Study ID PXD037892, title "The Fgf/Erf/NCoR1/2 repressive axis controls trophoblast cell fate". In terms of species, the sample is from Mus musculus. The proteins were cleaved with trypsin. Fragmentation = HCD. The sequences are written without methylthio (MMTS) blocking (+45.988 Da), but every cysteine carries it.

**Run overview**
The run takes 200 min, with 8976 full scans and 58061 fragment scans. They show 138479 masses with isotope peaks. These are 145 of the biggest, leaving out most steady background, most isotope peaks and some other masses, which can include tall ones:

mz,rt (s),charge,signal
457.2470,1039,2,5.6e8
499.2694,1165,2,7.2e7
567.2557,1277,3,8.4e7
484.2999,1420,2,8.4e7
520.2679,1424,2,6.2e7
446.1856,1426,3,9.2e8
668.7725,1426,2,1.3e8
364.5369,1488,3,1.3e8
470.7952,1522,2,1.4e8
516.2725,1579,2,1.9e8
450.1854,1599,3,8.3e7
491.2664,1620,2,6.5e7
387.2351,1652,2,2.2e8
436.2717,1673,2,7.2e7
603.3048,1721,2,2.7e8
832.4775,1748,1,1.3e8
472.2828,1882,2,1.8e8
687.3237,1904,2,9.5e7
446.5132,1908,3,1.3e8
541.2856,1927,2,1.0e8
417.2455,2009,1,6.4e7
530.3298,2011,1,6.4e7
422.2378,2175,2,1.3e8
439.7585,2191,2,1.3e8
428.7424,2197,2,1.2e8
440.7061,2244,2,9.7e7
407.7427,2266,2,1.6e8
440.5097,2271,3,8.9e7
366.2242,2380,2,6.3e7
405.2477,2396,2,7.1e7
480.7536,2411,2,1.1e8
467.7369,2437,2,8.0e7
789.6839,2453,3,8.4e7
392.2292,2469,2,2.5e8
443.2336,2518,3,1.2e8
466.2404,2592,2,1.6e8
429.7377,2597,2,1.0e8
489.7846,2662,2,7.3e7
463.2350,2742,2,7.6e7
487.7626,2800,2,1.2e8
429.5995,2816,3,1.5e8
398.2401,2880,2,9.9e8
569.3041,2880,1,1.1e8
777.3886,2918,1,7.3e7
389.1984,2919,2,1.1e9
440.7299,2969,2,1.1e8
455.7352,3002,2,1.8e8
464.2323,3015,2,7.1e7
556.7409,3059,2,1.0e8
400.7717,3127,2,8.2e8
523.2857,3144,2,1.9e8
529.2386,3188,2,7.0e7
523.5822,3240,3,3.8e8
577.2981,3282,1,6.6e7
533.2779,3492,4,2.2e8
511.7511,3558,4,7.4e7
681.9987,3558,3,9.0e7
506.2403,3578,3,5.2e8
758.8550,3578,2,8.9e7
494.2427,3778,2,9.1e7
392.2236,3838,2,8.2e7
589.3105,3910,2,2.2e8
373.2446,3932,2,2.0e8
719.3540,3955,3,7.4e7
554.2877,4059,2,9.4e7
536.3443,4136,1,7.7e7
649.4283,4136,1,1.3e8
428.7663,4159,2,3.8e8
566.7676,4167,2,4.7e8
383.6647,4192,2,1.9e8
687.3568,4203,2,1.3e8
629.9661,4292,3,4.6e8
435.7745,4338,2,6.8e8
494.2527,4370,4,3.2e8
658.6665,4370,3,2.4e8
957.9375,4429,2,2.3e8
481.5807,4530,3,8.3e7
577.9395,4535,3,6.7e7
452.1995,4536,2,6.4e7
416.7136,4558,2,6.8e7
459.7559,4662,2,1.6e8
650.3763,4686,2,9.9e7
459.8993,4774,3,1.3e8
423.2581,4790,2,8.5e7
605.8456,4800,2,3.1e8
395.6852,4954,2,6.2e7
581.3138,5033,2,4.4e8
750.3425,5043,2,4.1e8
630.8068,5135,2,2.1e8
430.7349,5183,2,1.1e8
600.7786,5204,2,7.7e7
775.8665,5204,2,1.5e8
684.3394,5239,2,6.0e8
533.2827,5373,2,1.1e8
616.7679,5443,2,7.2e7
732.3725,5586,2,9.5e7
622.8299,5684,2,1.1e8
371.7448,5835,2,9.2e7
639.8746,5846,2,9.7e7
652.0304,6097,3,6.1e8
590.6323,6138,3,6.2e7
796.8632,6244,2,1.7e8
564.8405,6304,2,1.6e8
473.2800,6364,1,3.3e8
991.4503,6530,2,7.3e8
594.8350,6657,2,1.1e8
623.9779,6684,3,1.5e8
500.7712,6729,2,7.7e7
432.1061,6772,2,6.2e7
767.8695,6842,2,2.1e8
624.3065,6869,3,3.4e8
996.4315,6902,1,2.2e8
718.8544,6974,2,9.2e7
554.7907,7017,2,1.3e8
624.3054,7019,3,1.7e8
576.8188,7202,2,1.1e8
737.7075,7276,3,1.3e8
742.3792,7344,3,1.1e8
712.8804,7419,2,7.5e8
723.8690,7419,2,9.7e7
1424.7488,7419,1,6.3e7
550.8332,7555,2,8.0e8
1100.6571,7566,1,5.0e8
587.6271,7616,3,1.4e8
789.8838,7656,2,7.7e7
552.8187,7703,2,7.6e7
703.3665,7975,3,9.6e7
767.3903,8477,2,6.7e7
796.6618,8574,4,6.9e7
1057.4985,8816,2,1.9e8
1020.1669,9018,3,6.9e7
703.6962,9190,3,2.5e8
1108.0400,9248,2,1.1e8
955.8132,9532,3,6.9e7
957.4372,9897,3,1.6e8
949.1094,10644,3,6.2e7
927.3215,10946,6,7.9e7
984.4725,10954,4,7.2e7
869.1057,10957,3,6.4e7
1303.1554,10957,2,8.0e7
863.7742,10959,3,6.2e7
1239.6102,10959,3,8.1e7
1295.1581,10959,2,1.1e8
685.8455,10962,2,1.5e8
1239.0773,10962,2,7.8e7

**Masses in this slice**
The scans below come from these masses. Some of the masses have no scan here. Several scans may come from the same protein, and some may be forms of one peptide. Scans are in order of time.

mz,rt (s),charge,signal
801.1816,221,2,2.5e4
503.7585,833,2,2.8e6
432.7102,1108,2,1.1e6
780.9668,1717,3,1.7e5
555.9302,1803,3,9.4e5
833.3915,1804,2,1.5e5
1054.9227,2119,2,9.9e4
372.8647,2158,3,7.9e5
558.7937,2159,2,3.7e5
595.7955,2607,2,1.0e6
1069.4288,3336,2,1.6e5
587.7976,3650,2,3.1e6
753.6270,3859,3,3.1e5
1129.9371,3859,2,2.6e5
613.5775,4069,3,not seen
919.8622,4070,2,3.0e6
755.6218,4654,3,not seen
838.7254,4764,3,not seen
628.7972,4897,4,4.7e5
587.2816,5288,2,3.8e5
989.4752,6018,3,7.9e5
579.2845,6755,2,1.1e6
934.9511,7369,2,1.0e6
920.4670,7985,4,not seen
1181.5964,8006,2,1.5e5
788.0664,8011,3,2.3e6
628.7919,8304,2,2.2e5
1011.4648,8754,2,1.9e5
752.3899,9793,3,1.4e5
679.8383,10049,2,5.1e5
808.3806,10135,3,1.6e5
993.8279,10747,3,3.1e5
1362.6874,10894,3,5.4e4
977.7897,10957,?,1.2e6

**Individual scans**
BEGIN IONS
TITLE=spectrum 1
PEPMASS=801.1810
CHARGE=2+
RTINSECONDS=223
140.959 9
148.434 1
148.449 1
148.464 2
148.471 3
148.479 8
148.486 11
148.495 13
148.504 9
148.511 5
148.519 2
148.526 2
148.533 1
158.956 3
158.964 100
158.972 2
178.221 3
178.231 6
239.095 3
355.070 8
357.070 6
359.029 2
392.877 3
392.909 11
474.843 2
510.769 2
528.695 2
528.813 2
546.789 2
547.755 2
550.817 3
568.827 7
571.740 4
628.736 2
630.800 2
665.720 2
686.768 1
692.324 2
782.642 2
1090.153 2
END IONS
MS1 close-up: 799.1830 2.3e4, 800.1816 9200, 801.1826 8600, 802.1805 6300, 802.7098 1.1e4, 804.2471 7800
Matched peaks: none made
Plausible peptides: unidentified

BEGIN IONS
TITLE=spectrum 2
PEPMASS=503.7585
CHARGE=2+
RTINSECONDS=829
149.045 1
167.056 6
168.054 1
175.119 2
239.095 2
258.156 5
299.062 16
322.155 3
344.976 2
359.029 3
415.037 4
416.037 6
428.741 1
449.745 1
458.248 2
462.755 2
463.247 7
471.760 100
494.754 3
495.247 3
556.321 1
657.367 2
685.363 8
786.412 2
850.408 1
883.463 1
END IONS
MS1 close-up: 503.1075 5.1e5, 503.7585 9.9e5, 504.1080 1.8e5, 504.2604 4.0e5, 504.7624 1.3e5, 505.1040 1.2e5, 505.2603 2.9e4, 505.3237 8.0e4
Matched peaks: 175.119 is y1 +R; 322.155 is y2 +M[+15.9949]; 850.408 is y7; 258.156 is b2 +RT; 556.321 is b5 +GIQ; 685.363 is b6 +E; 786.412 is y7-CH4SO; 657.367 is a6; 471.760 is p-CH4SO++; 494.754 is p-H2O++; 495.247 is p-NH3++
Plausible peptides: {"RTGIQEM[+15.9949]R": "90%"}

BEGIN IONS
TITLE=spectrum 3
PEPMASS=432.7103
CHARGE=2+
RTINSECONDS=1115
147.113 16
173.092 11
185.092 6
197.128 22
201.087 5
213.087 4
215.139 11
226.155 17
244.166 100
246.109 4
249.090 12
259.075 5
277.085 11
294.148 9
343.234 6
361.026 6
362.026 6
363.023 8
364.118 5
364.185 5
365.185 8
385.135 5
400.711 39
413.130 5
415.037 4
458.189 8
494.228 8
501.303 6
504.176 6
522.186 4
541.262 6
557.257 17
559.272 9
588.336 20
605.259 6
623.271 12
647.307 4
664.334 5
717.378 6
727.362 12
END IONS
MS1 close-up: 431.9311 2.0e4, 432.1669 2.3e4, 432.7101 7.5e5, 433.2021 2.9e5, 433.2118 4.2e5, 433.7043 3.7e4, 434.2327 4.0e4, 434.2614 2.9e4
Matched peaks: 147.113 is y1 +K; 244.166 is y2 +P; 343.234 is y3 +V; 501.303 is y5 +SA; 588.336 is y6 +S; 717.378 is y7 +E; 277.085 is b2 +M[+15.9949]E; 364.118 is b3 +S; 522.186 is b5 +SA; 226.155 is y2-H2O; 213.087 is b2-CH4SO; 259.075 is b2-H2O; 458.189 is b5-CH4SO; 504.176 is b5-H2O; 557.257 is b6-CH4SO; 249.090 is a2; 400.711 is p-CH4SO++; 197.128 is VP internal; 246.109 is SSA internal
Plausible peptides: {"M[+15.9949]ESSAVPK": "99%"}

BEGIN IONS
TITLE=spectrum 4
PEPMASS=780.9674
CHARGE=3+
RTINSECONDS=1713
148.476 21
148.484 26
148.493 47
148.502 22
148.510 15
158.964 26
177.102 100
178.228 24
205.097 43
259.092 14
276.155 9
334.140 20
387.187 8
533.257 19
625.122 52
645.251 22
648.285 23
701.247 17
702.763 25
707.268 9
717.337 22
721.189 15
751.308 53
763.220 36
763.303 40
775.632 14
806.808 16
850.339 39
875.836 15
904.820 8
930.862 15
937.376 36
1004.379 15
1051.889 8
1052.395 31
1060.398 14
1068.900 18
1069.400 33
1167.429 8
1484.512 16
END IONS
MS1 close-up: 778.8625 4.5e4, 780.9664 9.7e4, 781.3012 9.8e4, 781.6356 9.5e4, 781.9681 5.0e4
Matched peaks: 276.155 is y2 +EK; 533.257 is y4 +EQ; 648.285 is y5 +D; 763.303 is y6 +D; 850.339 is y7 +S; 937.376 is y8 +S; 1052.395 is y9 +D; 1167.429 is y10 +D; 1484.512 is y13 +DSD; 806.808 is y14++ +K; 1004.379 is y17++ +EEH; 1068.900 is y18++ +E; 205.097 is b2 +GF; 334.140 is b3 +E; 645.251 is b11++; 702.763 is b12++ +D; 904.820 is b16++; 387.187 is y3-NH3; 930.862 is y16-H2O++; 177.102 is a2; 259.092 is EE internal; 1069.400 is y18++ M+1
Plausible peptides: {"GFEEEHKDSDDDSSDDEQEK": "99%"}

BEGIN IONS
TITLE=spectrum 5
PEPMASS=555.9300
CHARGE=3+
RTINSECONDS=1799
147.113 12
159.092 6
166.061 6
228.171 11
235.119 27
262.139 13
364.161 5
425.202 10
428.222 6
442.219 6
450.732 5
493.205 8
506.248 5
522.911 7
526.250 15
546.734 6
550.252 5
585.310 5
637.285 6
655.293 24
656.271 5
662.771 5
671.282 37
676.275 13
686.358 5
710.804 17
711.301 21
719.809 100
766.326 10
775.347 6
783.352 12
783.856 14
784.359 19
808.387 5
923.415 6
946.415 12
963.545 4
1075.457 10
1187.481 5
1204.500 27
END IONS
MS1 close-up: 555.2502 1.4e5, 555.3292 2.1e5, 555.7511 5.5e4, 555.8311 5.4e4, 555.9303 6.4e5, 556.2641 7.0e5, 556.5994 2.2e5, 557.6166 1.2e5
Matched peaks: 147.113 is y1 +K; 262.139 is y2 +D; 425.202 is y3 +Y; 526.250 is y4 +T; 655.293 is y5 +E; 783.352 is y6 +Q; 946.415 is y7 +Y; 1075.457 is y8 +E; 1204.500 is y9 +E; 671.282 is y10++ +H; 719.809 is y11++ +P; 783.856 is y12++ +K; 522.911 is y12+++; 228.171 is b2 +VK; 442.219 is b7++; 506.248 is b8++ +Q; 637.285 is y5-H2O; 766.326 is y6-NH3; 1187.481 is y9-NH3; 662.771 is y10-NH3++; 710.804 is y11-H2O++; 711.301 is y11-NH3++; 775.347 is y12-NH3++; 550.252 is p-NH3+++; 235.119 is PH internal; 364.161 is PHE internal; 493.205 is PHEE internal; 656.271 is PHEEY internal; 784.359 is y12++ M+1
Plausible peptides: {"VKPHEEYQETYDK": "99%"}

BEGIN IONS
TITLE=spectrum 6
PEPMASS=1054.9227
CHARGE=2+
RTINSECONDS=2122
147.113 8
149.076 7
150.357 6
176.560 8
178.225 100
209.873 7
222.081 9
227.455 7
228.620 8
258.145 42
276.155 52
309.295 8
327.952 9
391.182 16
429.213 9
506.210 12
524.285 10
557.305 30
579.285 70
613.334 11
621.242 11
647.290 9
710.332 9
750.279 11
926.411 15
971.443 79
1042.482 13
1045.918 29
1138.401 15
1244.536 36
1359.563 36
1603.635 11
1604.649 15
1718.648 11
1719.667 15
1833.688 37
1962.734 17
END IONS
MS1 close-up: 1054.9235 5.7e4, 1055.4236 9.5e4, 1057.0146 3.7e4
Matched peaks: 147.113 is y1 +K; 276.155 is y2 +E; 391.182 is y3 +D; 506.210 is y4 +D; 621.242 is y5 +D; 750.279 is y6 +E; 1138.401 is y10; 613.334 is b5; 971.443 is b8 +END; 1042.482 is b9 +A; 1244.536 is b11 +SD; 1359.563 is b12 +D; 1603.635 is b14 +ED; 1718.648 is b15 +D; 1833.688 is b16 +D; 1962.734 is b17 +E; 258.145 is y2-H2O; 1045.918 is p-H2O++; 1604.649 is b14 M+1
Plausible peptides: {"LVREDENDASDDEDDDEK": "99%"}

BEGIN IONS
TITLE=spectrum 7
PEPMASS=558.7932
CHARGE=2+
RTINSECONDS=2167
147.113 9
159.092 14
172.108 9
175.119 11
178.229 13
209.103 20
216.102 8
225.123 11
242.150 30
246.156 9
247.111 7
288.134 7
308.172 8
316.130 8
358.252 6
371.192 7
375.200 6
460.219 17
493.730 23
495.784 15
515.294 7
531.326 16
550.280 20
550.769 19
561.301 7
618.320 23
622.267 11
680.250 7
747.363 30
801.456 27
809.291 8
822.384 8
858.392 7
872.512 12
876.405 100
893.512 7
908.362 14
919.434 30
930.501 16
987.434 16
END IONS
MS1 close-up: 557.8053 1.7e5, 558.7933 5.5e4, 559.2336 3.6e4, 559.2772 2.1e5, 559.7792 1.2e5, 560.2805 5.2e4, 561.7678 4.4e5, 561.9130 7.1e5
Matched peaks: 147.113 is y1 +K; 801.456 is y6; 930.501 is y7 +E; 316.130 is b2 +WE; 288.134 is a2; 550.280 is p-NH3++; 159.092 is immonium W
Plausible peptides: {"WEQEQIRK": "90%"}
Apparently also in the isolation window: LQEEGSVEAR [z=2] - 175.119 is y1; 242.150 is b2; 246.156 is y2; 371.192 is b3; 375.200 is y3; 561.301 is y5; 618.320 is y6; 747.363 is y7; 876.405 is y8

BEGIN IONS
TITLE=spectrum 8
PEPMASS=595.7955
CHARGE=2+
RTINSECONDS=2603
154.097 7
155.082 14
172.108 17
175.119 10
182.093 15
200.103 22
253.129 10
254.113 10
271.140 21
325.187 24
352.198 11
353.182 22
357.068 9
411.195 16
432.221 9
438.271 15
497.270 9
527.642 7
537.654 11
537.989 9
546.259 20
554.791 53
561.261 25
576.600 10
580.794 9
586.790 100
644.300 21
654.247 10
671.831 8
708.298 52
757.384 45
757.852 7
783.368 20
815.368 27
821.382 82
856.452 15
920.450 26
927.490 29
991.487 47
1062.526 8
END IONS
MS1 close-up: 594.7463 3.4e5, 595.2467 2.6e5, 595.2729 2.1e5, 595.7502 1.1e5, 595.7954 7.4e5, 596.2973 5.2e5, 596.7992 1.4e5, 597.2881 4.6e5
Matched peaks: 175.119 is y1 +R; 432.221 is y3 +QE; 561.261 is y4 +E; 708.298 is y5 +M[+15.9949]; 821.382 is y6 +L; 411.195 is y6++; 920.450 is y7 +V; 991.487 is y8 +A; 1062.526 is y9 +A; 200.103 is b2 +QA; 271.140 is b3 +A; 644.300 is y5-CH4SO; 757.384 is y6-CH4SO; 856.452 is y7-CH4SO; 927.490 is y8-CH4SO; 182.093 is b2-H2O; 253.129 is b3-H2O; 254.113 is b3-NH3; 352.198 is b4-H2O; 353.182 is b4-NH3; 172.108 is a2; 586.790 is p-H2O++
Plausible peptides: {"QAAVLM[+15.9949]EQER": "99%"}

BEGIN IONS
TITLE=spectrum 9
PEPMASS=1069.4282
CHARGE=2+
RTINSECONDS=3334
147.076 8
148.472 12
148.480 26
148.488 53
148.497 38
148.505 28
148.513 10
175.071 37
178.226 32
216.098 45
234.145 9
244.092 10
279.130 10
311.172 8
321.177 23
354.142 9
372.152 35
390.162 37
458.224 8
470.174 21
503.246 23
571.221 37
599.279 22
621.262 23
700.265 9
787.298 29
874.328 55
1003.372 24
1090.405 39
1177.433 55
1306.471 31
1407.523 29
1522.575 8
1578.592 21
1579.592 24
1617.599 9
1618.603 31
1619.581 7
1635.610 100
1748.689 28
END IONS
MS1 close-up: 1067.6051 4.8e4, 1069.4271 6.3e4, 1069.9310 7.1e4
Matched peaks: 234.145 is y2 +SK; 321.177 is y3 +S; 470.174 is y4 +C; 571.221 is y5 +T; 700.265 is y6 +E; 787.298 is y7 +S; 874.328 is y8 +S; 1003.372 is y9 +E; 1090.405 is y10 +S; 1177.433 is y11 +S; 1306.471 is y12 +E; 1407.523 is y13 +T; 1578.592 is y15 +GN; 1635.610 is y16 +G; 1748.689 is y17 +L; 175.071 is b2 +SS; 390.162 is b4 +SQ; 503.246 is b5 +L; 1617.599 is y16-H2O; 244.092 is b3-H2O; 372.152 is b4-H2O; 599.279 is b7-H2O; 147.076 is a2; 216.098 is SQ internal; 1579.592 is y15 M+1
Plausible peptides: {"SSSQLGGNTESSESSETCSSK": "99%"}

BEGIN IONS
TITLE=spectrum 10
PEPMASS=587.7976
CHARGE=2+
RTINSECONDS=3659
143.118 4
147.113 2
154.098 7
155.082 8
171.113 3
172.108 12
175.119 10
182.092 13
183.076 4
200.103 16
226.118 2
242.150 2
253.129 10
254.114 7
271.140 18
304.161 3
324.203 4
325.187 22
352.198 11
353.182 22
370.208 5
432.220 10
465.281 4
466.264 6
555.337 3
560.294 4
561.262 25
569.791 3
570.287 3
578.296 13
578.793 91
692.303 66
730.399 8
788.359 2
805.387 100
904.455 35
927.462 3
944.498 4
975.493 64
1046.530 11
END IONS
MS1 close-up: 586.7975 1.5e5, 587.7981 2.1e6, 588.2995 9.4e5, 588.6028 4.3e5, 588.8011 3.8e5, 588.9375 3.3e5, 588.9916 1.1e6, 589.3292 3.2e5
Compared with scan 8, this peptide measures about 16.00 Da lighter. The peaks in common include that scan's b2, b3, y1, y3 and y4. Shifted by that mass: that scan's y5 to 692.303, y6 to 805.387, y7 to 904.455, y8 to 975.493, y9 to 1046.530.
Matched peaks: 175.119 is y1 +R; 304.161 is y2 +E; 432.220 is y3 +Q; 561.262 is y4 +E; 692.303 is y5 +M; 805.387 is y6 +L; 904.455 is y7 +V; 975.493 is y8 +A; 1046.530 is y9 +A; 200.103 is b2 +QA; 271.140 is b3 +A; 370.208 is b4 +V; 788.359 is y6-NH3; 182.092 is b2-H2O; 183.076 is b2-NH3; 253.129 is b3-H2O; 254.114 is b3-NH3; 352.198 is b4-H2O; 353.182 is b4-NH3; 465.281 is b5-H2O; 466.264 is b5-NH3; 172.108 is a2; 578.793 is p-H2O++; 143.118 is AV-CO internal; 171.113 is AV internal; 242.150 is AAV internal
Plausible peptides: {"QAAVLMEQER": "99%"}

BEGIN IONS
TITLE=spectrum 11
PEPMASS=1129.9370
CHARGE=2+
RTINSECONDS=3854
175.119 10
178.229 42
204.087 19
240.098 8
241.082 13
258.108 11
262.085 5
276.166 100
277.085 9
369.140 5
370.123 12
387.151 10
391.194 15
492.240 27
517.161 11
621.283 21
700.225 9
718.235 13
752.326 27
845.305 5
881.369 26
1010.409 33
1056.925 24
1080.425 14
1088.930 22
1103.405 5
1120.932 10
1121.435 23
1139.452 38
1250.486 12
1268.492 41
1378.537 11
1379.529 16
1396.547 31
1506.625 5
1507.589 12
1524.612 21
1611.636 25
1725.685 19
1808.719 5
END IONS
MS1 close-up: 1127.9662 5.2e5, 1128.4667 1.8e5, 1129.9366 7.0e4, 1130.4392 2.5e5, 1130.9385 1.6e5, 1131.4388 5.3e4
Matched peaks: 175.119 is y1 +R; 276.166 is y2 +T; 391.194 is y3 +D; 492.240 is y4 +T; 621.283 is y5 +E; 752.326 is y6 +M; 881.369 is y7 +E; 1010.409 is y8 +E; 1139.452 is y9 +E; 1268.492 is y10 +E; 1396.547 is y11 +Q; 1524.612 is y12 +Q; 1611.636 is y13 +S; 1725.685 is y14 +N; 258.108 is b2 +QE; 387.151 is b3 +E; 1250.486 is y10-H2O; 1378.537 is y11-H2O; 1379.529 is y11-NH3; 1507.589 is y12-NH3; 1808.719 is y15-CH4SO; 240.098 is b2-H2O; 241.082 is b2-NH3; 369.140 is b3-H2O; 370.123 is b3-NH3; 517.161 is b4-NH3; 718.235 is b6-NH3; 845.305 is b7-H2O; 1120.932 is p-H2O++; 262.085 is M[+15.9949]N internal; 277.085 is EM[+15.9949] internal; 1121.435 is p-H2O++ M+1
Plausible peptides: {"QEEM[+15.9949]NSQQEEEEMETDTR": "99%"}

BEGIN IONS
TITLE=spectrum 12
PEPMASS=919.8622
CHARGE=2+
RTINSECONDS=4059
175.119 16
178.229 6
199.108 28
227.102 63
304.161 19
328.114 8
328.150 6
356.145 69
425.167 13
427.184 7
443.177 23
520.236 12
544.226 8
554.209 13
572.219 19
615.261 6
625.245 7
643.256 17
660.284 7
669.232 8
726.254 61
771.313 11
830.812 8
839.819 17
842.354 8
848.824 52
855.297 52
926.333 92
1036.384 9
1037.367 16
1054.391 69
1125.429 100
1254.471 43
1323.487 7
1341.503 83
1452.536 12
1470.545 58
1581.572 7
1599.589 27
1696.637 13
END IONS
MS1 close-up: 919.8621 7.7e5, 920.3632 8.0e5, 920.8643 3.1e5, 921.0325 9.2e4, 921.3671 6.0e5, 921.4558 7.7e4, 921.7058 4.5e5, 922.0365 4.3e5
Matched peaks: 175.119 is y1 +R; 304.161 is y2 +E; 520.236 is y4 +SE; 669.232 is y5 +C; 726.254 is y6 +G; 855.297 is y7 +E; 926.333 is y8 +A; 1054.391 is y9 +Q; 1125.429 is y10 +A; 1254.471 is y11 +E; 1341.503 is y12 +S; 1470.545 is y13 +E; 1599.589 is y14 +E; 1696.637 is y15 +P; 848.824 is y15++; 1036.384 is y9-H2O; 1037.367 is y9-NH3; 554.209 is y10-H2O++; 1323.487 is y12-H2O; 1452.536 is y13-H2O; 1581.572 is y14-H2O; 839.819 is y15-H2O++; 199.108 is PE-CO internal; 227.102 is PE internal; 356.145 is PEE internal; 427.184 is APEE internal; 443.177 is PEES internal; 572.219 is PEESE internal; 643.256 is PEESEA internal
Plausible peptides: {"AAPEESEAQAEGCSEER": "99%"}

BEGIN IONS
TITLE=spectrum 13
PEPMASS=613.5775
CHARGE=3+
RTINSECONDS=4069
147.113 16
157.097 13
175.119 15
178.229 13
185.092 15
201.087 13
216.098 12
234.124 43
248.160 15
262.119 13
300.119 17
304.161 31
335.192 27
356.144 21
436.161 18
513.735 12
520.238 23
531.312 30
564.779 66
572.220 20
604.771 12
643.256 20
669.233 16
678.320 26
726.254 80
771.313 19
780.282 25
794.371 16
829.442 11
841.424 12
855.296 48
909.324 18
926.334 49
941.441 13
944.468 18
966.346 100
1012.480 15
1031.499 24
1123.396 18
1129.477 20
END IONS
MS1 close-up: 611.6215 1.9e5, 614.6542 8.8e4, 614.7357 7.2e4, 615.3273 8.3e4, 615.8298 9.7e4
Same neutral mass as scan 12, at another charge and at about the same time. The peaks in common include scan 12's y1, y2, y4, y5, y6, y7 and y8.
Matched peaks: 175.119 is y1 +R; 304.161 is y2 +E; 520.238 is y4 +SE; 669.233 is y5 +C; 726.254 is y6 +G; 855.296 is y7 +E; 926.334 is y8 +A; 356.144 is PEE internal; 572.220 is PEESE internal; 643.256 is PEESEA internal
Plausible peptides: {"AAPEESEAQAEGCSEER": "90%"}

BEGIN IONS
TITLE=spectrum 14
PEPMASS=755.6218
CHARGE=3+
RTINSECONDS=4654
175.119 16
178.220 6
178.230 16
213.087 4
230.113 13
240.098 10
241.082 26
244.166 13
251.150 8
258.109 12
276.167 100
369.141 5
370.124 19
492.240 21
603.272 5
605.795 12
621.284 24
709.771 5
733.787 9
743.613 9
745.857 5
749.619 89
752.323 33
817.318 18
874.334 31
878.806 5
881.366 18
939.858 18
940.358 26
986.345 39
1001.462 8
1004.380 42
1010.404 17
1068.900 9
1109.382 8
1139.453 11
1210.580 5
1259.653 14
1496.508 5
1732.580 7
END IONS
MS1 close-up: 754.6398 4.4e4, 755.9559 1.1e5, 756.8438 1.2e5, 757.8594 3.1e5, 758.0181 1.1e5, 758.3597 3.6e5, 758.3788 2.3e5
Against scan 11, this peptide measures about 5.98 Da heavier. Recurring here: that scan's y1, y2, y4, y5, y6, y7, y8 and y9.
Matched peaks: 175.119 is y1 +R; 276.167 is y2 +T; 492.240 is y4 +TD; 621.284 is y5 +E; 752.323 is y6 +M; 881.366 is y7 +E; 1010.404 is y8 +E; 1139.453 is y9 +E; 709.771 is y11++ +QE[+21.9819]; 817.318 is y13++ +SQ; 874.334 is y14++ +N; 939.858 is y15++ +M; 1004.380 is y16++ +E; 1068.900 is y17++ +E; 258.109 is b2 +QE; 603.272 is y5-H2O; 240.098 is b2-H2O; 241.082 is b2-NH3; 369.141 is b3-H2O; 370.124 is b3-NH3; 1109.382 is b9-NH3; 1496.508 is b12-NH3; 230.113 is a2; 749.619 is p-H2O+++; 940.358 is y15++ M+1
Plausible peptides: {"QEEMNSQQEEEEMETDTR with a sodium ion in place of a proton (+21.982 Da) (unlocalised)": "90%"}

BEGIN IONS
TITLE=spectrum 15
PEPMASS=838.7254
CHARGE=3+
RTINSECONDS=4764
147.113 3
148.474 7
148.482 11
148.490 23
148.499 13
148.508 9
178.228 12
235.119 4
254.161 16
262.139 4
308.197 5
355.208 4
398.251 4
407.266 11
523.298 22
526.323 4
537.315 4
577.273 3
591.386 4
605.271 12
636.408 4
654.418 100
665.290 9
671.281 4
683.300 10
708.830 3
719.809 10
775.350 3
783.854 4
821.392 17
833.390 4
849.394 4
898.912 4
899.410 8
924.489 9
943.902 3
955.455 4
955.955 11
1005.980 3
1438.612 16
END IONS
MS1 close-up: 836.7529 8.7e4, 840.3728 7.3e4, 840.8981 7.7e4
Matched peaks: 147.113 is y1 +K; 262.139 is y2 +D; 671.281 is y10++; 1438.612 is y11 +P; 719.809 is y11++; 783.854 is y12++ +K; 833.390 is y13++ +V; 898.912 is y14++ +M; 955.455 is y15++ +I; 254.161 is b2 +RP; 355.208 is b3 +T; 775.350 is y12-NH3++; 899.410 is y14++ M+1; 955.955 is y15++ M+1
Plausible peptides: {"RPTCVIMVKPHEEYQETYDK picked at isotope +2": "99%"}

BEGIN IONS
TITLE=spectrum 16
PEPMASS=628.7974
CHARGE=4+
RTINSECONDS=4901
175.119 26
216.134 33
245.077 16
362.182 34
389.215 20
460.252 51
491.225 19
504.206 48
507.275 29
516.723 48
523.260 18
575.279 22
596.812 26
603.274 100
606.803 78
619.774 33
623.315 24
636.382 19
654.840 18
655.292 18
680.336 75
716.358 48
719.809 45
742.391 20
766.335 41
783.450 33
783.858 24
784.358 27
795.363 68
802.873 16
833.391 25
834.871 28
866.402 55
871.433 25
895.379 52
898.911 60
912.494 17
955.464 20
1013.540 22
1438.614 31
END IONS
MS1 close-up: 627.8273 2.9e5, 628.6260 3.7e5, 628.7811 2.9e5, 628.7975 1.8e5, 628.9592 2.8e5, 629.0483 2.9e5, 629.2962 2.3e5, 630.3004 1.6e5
Relative to scan 5, this peptide measures about 846.39 Da heavier. Shared peaks include that scan's y5, y11++ and y12++.
Matched peaks: 655.292 is y5; 1438.614 is y11; 719.809 is y11++; 783.858 is y12++ +K; 833.391 is y13++ +V; 898.911 is y14++ +M; 504.206 is b4; 603.274 is b5 +V; 716.358 is b6 +I; 654.840 is b11++; 575.279 is a5; 784.358 is y12++ M+1
Plausible peptides: {"RPTCVIMVKPHEEYQETYDK": "90%"}
Apparently also in the isolation window: SKPGAAMVEM[+15.9949]ADGYAVDR [z=3] - 175.119 is y1; 216.134 is b2; 389.215 is y3; 460.252 is y4; 623.315 is y5; 680.336 is y6; 742.391 is b8; 795.363 is y7; 866.402 is y8; 871.433 is b9

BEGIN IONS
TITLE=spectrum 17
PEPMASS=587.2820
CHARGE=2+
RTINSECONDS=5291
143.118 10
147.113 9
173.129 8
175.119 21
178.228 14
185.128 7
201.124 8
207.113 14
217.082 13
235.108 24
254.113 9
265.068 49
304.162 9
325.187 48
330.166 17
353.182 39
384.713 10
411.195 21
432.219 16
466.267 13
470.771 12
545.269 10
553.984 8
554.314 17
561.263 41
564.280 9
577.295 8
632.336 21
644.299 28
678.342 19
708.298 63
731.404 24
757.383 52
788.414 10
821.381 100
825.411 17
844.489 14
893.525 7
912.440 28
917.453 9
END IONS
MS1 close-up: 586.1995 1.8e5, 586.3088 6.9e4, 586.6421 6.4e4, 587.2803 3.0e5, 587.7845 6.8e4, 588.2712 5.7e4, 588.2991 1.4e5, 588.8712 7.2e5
Compared with scan 8, this peptide measures about 17.03 Da lighter. Shared peaks include that scan's y1, y3, y4, y5, y6 and y6++. Moved by the same mass: scan 8's b3 to 254.113.
Matched peaks: 175.119 is y1 +R; 304.162 is y2 +E; 432.219 is y3 +Q; 561.263 is y4 +E; 708.298 is y5 +M[+15.9949]; 821.381 is y6 +L; 411.195 is y6++; 254.113 is b3 +[-17.0265]-QAA; 353.182 is b4 +V; 466.267 is b5 +L; 644.299 is y5-CH4SO; 757.383 is y6-CH4SO; 678.342 is b7-CH4SO; 325.187 is a4
Plausible peptides: {"[-17.0265]-QAAVLM[+15.9949]EQER": "99%"}

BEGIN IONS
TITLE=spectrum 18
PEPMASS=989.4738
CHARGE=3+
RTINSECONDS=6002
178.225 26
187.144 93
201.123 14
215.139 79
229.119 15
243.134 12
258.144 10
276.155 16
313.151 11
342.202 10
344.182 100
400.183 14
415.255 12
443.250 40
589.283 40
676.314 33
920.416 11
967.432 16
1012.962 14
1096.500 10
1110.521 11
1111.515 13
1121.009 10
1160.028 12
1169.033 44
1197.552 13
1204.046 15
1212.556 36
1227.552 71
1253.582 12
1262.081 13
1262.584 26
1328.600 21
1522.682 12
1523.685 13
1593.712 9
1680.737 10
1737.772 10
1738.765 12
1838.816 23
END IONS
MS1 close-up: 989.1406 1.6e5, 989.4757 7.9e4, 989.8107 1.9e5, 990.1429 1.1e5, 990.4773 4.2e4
Matched peaks: none made
Plausible peptides: unknown
Seems to contain ions of: TLEVVSPSQSVTGSAGHTPYYQSPTDEK [z=3] - 215.139 is b2; 276.155 is y2; 344.182 is b3; 443.250 is b4; 589.283 is y5; 676.314 is y6; 967.432 is y8; 1227.552 is y10; 1328.600 is y11; 1522.682 is y13; 1593.712 is y14; 1737.772 is y16; 1838.816 is y17

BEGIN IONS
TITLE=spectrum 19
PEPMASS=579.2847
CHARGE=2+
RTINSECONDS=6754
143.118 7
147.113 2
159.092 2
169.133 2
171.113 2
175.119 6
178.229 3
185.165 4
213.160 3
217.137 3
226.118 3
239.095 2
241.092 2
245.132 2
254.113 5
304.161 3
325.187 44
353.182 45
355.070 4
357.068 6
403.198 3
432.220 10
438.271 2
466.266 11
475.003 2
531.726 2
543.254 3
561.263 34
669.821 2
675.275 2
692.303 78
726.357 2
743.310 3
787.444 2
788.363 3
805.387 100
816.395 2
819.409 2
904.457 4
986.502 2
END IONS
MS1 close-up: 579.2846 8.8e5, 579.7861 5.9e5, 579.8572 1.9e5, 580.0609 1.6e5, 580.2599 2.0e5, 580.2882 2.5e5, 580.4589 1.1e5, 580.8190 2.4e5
Compared with scan 17, this peptide measures about 15.99 Da lighter. Recurring here: scan 17's b3, b4, b5, y1, y2, y3 and y4. Shifted by that mass, divided by the ion's charge: scan 17's y5 to 692.303, y6 to 805.387, y6++ to 403.198.
Matched peaks: 175.119 is y1 +R; 304.161 is y2 +E; 432.220 is y3 +Q; 561.263 is y4 +E; 692.303 is y5 +M; 805.387 is y6 +L; 403.198 is y6++; 904.457 is y7 +V; 254.113 is b3 +[-17.0265]-QAA; 353.182 is b4 +V; 466.266 is b5 +L; 543.254 is y4-H2O; 675.275 is y5-NH3; 788.363 is y6-NH3; 226.118 is a3; 325.187 is a4; 438.271 is a5; 143.118 is AV-CO internal; 171.113 is AV internal; 185.165 is VL-CO internal; 213.160 is VL internal; 217.137 is LM-CO internal; 245.132 is LM internal
Plausible peptides: {"[-17.0265]-QAAVLMEQER": "99%"}

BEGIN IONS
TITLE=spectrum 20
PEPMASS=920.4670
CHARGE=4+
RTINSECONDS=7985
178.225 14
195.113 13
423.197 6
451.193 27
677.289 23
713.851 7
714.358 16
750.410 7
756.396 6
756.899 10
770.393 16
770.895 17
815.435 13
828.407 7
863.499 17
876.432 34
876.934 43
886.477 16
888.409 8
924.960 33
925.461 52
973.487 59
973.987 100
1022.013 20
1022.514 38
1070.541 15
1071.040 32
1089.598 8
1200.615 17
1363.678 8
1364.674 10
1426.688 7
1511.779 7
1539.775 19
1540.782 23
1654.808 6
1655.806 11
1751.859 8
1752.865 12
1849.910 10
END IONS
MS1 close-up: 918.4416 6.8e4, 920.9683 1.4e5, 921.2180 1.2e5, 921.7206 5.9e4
Matched peaks: 815.435 is y7; 886.477 is y8 +A; 1200.615 is y11 +GAW; 1363.678 is y12 +Y; 1654.808 is y15 +PGH; 1751.859 is y16 +P; 876.432 is y16++; 924.960 is y17++ +P; 973.487 is y18++ +P; 1022.013 is y19++ +P; 1070.541 is y20++ +P; 451.193 is b4; 677.289 is b6 +PE; 1426.688 is b13; 713.851 is b13++; 1539.775 is b14 +L; 770.393 is b14++; 1752.865 is b33++; 423.197 is a4; 1511.779 is a14; 195.113 is PP internal; 770.895 is b14++ M+1; 876.934 is y16++ M+1; 925.461 is y17++ M+1; 973.987 is y18++ M+1; 1022.514 is y19++ M+1; 1071.040 is y20++ M+1; 1364.674 is y12 M+1; 1540.782 is b14 M+1; 1655.806 is y15 M+1
Plausible peptides: {"[+42.0106]-AAEHPEPPKGELQLPPPPPPGHYGAWAAQELQAR": "90%"}

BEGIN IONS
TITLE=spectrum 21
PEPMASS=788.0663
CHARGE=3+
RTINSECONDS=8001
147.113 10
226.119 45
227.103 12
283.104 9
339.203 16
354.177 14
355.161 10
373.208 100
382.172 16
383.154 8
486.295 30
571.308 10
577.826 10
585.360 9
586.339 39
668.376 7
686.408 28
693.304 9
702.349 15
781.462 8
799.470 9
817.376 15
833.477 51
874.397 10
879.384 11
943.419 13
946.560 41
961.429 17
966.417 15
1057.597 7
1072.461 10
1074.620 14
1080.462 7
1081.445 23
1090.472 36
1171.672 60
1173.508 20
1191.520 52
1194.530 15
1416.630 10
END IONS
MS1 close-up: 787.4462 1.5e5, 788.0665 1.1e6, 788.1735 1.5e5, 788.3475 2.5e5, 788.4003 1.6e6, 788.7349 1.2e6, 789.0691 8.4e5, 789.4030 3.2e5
Matched peaks: 147.113 is y1 +K; 373.208 is y3 +PE; 486.295 is y4 +L; 585.360 is y5 +V; 686.408 is y6 +T; 833.477 is y7 +F; 946.560 is y8 +L; 1074.620 is y9 +Q; 1171.672 is y10 +P; 586.339 is y10++; 571.308 is b5; 702.349 is b6 +M; 817.376 is b7 +D; 874.397 is b8 +G; 961.429 is b9 +S; 1090.472 is b10 +E; 1191.520 is b11 +T; 1416.630 is b13 +PQ; 1057.597 is y9-NH3; 577.826 is y10-NH3++; 943.419 is b9-H2O; 1072.461 is b10-H2O; 1173.508 is b11-H2O; 226.119 is PQ internal; 227.103 is PE internal; 339.203 is PQL internal
Plausible peptides: {"KIEEAMDGSETPQLFTVLPEK": "99%"}

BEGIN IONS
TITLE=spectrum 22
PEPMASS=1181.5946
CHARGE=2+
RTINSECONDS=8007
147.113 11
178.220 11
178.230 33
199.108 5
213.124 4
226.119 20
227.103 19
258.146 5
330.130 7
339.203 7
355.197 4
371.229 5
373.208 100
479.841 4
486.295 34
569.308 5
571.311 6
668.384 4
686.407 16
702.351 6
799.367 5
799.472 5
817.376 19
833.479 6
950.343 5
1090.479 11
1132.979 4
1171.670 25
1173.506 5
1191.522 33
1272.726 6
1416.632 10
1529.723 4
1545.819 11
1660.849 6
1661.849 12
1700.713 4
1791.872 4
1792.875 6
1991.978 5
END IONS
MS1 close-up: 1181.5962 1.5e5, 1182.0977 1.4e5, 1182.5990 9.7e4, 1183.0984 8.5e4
Same neutral mass as scan 21, at another charge and at about the same time. The peaks in common include scan 21's b11, b13, y1, y3, y4, y6, y7 and y10.
Matched peaks: 147.113 is y1 +K; 373.208 is y3 +PE; 486.295 is y4 +L; 686.407 is y6 +TV; 833.479 is y7 +F; 1171.670 is y10 +PQL; 1272.726 is y11 +T; 1545.819 is y14 +GSE; 1660.849 is y15 +D; 1791.872 is y16 +M; 1991.978 is y18 +EA; 371.229 is b3 +KIE; 571.311 is b5 +EA; 702.351 is b6 +M; 817.376 is b7 +D; 1090.479 is b10 +GSE; 1191.522 is b11 +T; 1416.632 is b13 +PQ; 1529.723 is b14 +L; 258.146 is y2-H2O; 355.197 is y3-H2O; 799.367 is b7-H2O; 1173.506 is b11-H2O; 199.108 is TP internal; 226.119 is PQ internal; 227.103 is PE internal; 330.130 is EEA internal; 339.203 is PQL internal; 1661.849 is y15 M+1; 1792.875 is y16 M+1
Plausible peptides: {"KIEEAMDGSETPQLFTVLPEK": "99%"}

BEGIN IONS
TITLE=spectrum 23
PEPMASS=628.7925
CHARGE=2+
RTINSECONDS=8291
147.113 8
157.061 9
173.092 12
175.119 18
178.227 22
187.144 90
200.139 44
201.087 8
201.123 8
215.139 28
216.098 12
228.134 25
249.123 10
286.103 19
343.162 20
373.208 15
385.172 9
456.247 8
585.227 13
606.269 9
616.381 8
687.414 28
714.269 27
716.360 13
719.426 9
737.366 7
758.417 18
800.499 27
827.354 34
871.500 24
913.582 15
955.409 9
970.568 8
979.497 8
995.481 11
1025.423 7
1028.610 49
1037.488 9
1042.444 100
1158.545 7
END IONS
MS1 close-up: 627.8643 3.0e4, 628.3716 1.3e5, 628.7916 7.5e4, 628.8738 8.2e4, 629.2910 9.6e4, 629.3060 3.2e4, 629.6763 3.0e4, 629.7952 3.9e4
Matched peaks: 175.119 is y1 +R; 585.227 is y4 +NFC; 714.269 is y5 +E; 827.354 is y6 +L; 955.409 is y7 +Q; 1042.444 is y8 +S; 215.139 is b2 +TI; 1025.423 is y8-NH3; 187.144 is a2; 201.123 is IS internal; 216.098 is SQ internal
Plausible peptides: {"TISQLENFCR": "99%"}

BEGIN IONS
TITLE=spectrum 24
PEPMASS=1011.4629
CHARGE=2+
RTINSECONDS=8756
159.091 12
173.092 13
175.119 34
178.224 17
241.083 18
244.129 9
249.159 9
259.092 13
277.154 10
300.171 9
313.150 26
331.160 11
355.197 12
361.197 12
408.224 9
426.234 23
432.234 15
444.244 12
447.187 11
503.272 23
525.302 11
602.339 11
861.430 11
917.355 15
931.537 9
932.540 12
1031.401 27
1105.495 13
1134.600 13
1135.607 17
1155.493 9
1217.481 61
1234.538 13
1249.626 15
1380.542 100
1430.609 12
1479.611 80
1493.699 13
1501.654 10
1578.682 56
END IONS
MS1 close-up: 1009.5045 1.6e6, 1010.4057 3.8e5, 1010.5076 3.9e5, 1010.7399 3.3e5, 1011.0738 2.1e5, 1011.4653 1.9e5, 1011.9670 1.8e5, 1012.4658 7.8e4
Matched peaks: 175.119 is y1 +R; 1155.493 is y10; 1430.609 is y12 +FQ; 1501.654 is y13 +A; 277.154 is b2 +YI; 503.272 is b4-H2O; 249.159 is a2
Plausible peptides: {"YILMAFQNSEYGDDSIR": "90%"}

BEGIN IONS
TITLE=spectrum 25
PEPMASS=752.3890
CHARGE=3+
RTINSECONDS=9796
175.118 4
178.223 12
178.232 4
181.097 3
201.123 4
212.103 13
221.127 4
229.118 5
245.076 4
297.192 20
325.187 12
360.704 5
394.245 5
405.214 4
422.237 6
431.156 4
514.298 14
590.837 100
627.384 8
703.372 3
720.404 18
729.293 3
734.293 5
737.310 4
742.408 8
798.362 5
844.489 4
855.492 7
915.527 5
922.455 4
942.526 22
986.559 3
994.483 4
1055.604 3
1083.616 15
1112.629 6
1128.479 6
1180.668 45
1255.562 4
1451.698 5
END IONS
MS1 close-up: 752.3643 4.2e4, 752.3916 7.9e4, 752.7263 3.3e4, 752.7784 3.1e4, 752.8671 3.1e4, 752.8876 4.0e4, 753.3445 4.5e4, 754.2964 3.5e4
Matched peaks: 175.118 is y1 +R; 720.404 is y6; 360.704 is y6++; 922.455 is y8 +SD; 1128.479 is y10 +GC; 1451.698 is y13 +PLL; 703.372 is y6-NH3
Plausible peptides: {"EPLTIIHPLLGCSDPYALTR": "90%"}

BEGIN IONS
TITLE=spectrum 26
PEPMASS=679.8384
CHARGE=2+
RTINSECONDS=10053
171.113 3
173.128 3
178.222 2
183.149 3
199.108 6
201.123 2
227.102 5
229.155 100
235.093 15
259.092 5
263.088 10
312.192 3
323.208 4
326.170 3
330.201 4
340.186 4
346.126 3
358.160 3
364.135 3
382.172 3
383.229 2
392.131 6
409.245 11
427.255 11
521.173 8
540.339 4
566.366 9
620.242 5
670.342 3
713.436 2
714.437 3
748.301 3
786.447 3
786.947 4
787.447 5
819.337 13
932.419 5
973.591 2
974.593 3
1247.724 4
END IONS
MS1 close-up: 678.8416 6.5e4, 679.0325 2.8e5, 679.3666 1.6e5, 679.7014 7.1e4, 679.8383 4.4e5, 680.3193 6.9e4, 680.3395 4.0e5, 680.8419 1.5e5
Matched peaks: 229.155 is y2 +PL; 330.201 is y3 +T; 427.255 is y4 +P; 540.339 is y5 +L; 263.088 is b2 +CL; 392.131 is b3 +E; 521.173 is b4 +E; 620.242 is b5 +V; 748.301 is b6 +Q; 819.337 is b7 +A; 932.419 is b8 +L; 312.192 is y3-H2O; 409.245 is y4-H2O; 235.093 is a2; 364.135 is a3; 171.113 is PT-CO internal; 199.108 is PT internal; 259.092 is EE internal; 358.160 is EEV internal; 383.229 is ALPT internal
Plausible peptides: {"CLEEVQALPTPL": "99%"}

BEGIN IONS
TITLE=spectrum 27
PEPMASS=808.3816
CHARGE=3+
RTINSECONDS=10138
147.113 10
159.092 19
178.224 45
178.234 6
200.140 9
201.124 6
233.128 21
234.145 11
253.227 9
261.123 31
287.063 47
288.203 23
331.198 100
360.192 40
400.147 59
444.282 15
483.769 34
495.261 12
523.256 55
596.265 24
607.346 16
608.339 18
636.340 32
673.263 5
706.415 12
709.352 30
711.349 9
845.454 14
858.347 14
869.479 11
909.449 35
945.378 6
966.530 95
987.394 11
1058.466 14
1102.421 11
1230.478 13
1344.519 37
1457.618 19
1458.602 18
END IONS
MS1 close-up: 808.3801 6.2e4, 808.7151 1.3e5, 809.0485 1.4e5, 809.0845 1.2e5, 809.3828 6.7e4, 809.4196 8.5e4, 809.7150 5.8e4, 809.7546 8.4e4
Matched peaks: 147.113 is y1 +K; 234.145 is y2 +S; 331.198 is y3 +P; 444.282 is y4 +I; 607.346 is y5 +Y; 706.415 is y6 +V; 869.479 is y7 +Y; 966.530 is y8 +P; 483.769 is y8++; 287.063 is b2 +CH; 400.147 is b3 +L; 596.265 is b5 +PV; 709.352 is b6 +L; 858.347 is b7 +C; 987.394 is b8 +E; 1102.421 is b9 +D; 1230.478 is b10 +Q; 1344.519 is b11 +N; 1457.618 is b12 +L; 233.128 is PY-CO internal; 261.123 is PY internal; 360.192 is PYV internal; 523.256 is PYVY internal; 636.340 is PYVYI internal
Plausible peptides: {"CHLPVLCEDQNLPYVYIPSK": "99%"}

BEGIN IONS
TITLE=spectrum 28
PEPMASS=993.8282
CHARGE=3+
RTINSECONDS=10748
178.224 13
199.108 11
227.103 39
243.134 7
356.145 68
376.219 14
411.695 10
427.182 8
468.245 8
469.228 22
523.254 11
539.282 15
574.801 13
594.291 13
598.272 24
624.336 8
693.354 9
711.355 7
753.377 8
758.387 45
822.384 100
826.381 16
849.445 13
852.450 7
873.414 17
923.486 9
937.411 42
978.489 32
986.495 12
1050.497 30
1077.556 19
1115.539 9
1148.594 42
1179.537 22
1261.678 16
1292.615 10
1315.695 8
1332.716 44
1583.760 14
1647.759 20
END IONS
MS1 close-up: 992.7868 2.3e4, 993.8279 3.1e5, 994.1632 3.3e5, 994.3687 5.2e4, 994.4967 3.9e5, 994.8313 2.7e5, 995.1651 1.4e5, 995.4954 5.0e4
Matched peaks: 376.219 is y3 +TQK; 523.254 is y4 +M[+15.9949]; 594.291 is y5 +A; 822.384 is y7 +PM; 411.695 is y7++; 937.411 is y8 +D; 1050.497 is y9 +L; 1179.537 is y10 +E; 1292.615 is y11 +L; 1647.759 is y14 +PEE; 693.354 is b7; 849.445 is b9 +GV; 978.489 is b10 +E; 1077.556 is b11 +V; 1148.594 is b12 +A; 1261.678 is b13 +L; 1332.716 is b14 +A; 758.387 is y7-CH4SO; 873.414 is y8-CH4SO; 986.495 is y9-CH4SO; 1115.539 is y10-CH4SO; 1583.760 is y14-CH4SO; 1315.695 is b14-NH3; 199.108 is PE-CO internal; 227.103 is PE internal; 243.134 is EL internal; 356.145 is PEE internal; 427.182 is APEE internal; 468.245 is PELQ internal; 469.228 is PEEL internal; 598.272 is PEELE internal; 624.336 is PELQGV internal; 711.355 is PEELEL internal
Plausible peptides: {"GPAPELQGVEVALAPEELELDPMAM[+15.9949]TQK": "99%"}

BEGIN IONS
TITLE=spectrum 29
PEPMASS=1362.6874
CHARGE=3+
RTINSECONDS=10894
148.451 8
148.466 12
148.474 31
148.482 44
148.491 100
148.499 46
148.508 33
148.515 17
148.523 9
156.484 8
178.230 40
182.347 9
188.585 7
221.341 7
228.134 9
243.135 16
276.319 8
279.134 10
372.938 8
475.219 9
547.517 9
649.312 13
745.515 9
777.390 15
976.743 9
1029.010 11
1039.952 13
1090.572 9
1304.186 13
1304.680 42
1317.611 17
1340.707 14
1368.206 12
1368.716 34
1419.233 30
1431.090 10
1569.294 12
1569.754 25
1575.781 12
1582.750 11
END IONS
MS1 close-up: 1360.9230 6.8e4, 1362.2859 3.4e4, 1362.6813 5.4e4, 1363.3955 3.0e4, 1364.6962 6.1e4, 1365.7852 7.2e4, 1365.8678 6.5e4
Matched peaks: 649.312 is y7; 1090.572 is y11; 1029.010 is y21++; 1304.186 is y27++; 1368.206 is y29++ +GA; 1569.294 is y32++ +DWT; 243.135 is b2 +LE; 1304.680 is y27++ M+1; 1368.716 is y29++ M+1
Plausible peptides: {"LEVQSYDLDWTGAPAAVVIGGETHGVSLESLQLAESTGGK picked at isotope +1": "60%"}

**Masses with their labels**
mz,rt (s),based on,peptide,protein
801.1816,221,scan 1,no label,-
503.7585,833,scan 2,RTGIQEM[+15.9949]R,Sf3b2
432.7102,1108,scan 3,M[+15.9949]ESSAVPK,Sf3b2
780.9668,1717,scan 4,GFEEEHKDSDDDSSDDEQEK,Sf3b2
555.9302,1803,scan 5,VKPHEEYQETYDK,Nhp2
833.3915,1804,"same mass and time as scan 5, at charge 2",VKPHEEYQETYDK,Nhp2
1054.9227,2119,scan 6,LVREDENDASDDEDDDEK,Paxbp1
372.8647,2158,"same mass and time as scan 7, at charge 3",WEQEQIRK,Paxbp1
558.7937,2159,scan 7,WEQEQIRK,Paxbp1
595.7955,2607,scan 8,QAAVLM[+15.9949]EQER,Sf3b2
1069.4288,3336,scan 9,SSSQLGGNTESSESSETCSSK,Cnot10
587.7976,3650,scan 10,QAAVLMEQER,Sf3b2
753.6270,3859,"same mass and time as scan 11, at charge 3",QEEM[+15.9949]NSQQEEEEMETDTR,Sf3b2
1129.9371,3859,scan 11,QEEM[+15.9949]NSQQEEEEMETDTR,Sf3b2
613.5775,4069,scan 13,AAPEESEAQAEGCSEER,Nhp2
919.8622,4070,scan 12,AAPEESEAQAEGCSEER,Nhp2
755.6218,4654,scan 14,QEEMNSQQEEEEMETDTR with a sodium ion in place of a proton (+21.982 Da) (unlocalised),Sf3b2
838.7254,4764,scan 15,RPTCVIMVKPHEEYQETYDK picked at isotope +2,Nhp2
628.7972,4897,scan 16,RPTCVIMVKPHEEYQETYDK,Nhp2
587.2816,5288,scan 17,[-17.0265]-QAAVLM[+15.9949]EQER,Sf3b2
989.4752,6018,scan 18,no label,-
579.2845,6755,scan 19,[-17.0265]-QAAVLMEQER,Sf3b2
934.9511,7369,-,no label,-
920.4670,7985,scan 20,[+42.0106]-AAEHPEPPKGELQLPPPPPPGHYGAWAAQELQAR,Sf3b2
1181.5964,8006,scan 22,KIEEAMDGSETPQLFTVLPEK,Sf3b2
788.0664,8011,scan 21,KIEEAMDGSETPQLFTVLPEK,Sf3b2
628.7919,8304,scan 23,TISQLENFCR,Paxbp1
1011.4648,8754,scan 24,YILMAFQNSEYGDDSIR,Paxbp1
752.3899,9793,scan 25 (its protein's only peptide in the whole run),EPLTIIHPLLGCSDPYALTR,Ercc4 (rests on one peptide)
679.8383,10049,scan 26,CLEEVQALPTPL,Nhp2
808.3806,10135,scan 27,CHLPVLCEDQNLPYVYIPSK,Nhp2
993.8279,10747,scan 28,GPAPELQGVEVALAPEELELDPMAM[+15.9949]TQK,Sf3b2
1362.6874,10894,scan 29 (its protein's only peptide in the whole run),LEVQSYDLDWTGAPAAVVIGGETHGVSLESLQLAESTGGK picked at isotope +1 (uncertain),"Mrm3, if the peptide is right (rests on one peptide)"
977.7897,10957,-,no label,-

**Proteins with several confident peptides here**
- Scans 2, 3, 4, 8, 10, 11, 14, 17, 19, 20, 21, 22 and 28: 8 peptides of Splicing factor 3B subunit 2 (Sf3b2, Q3UJB0). These scans cover residues 2-35, 166-175, 267-284, 396-403, 406-425, 513-520, 753-773 and 799-826 of its 878 residues.
- Scans 5, 12, 13, 15, 16, 26 and 27: 5 peptides of H/ACA ribonucleoprotein complex subunit 2 (Nhp2, Q9CRB2). These scans cover residues 6-22, 92-111 and 122-153 of its 153 residues.
- Scans 6, 7, 23 and 24: 4 peptides of PAX3- and PAX7-binding protein 1 (Paxbp1, P58501). These scans cover residues 255-272, 314-321, 809-825 and 847-856 of its 919 residues.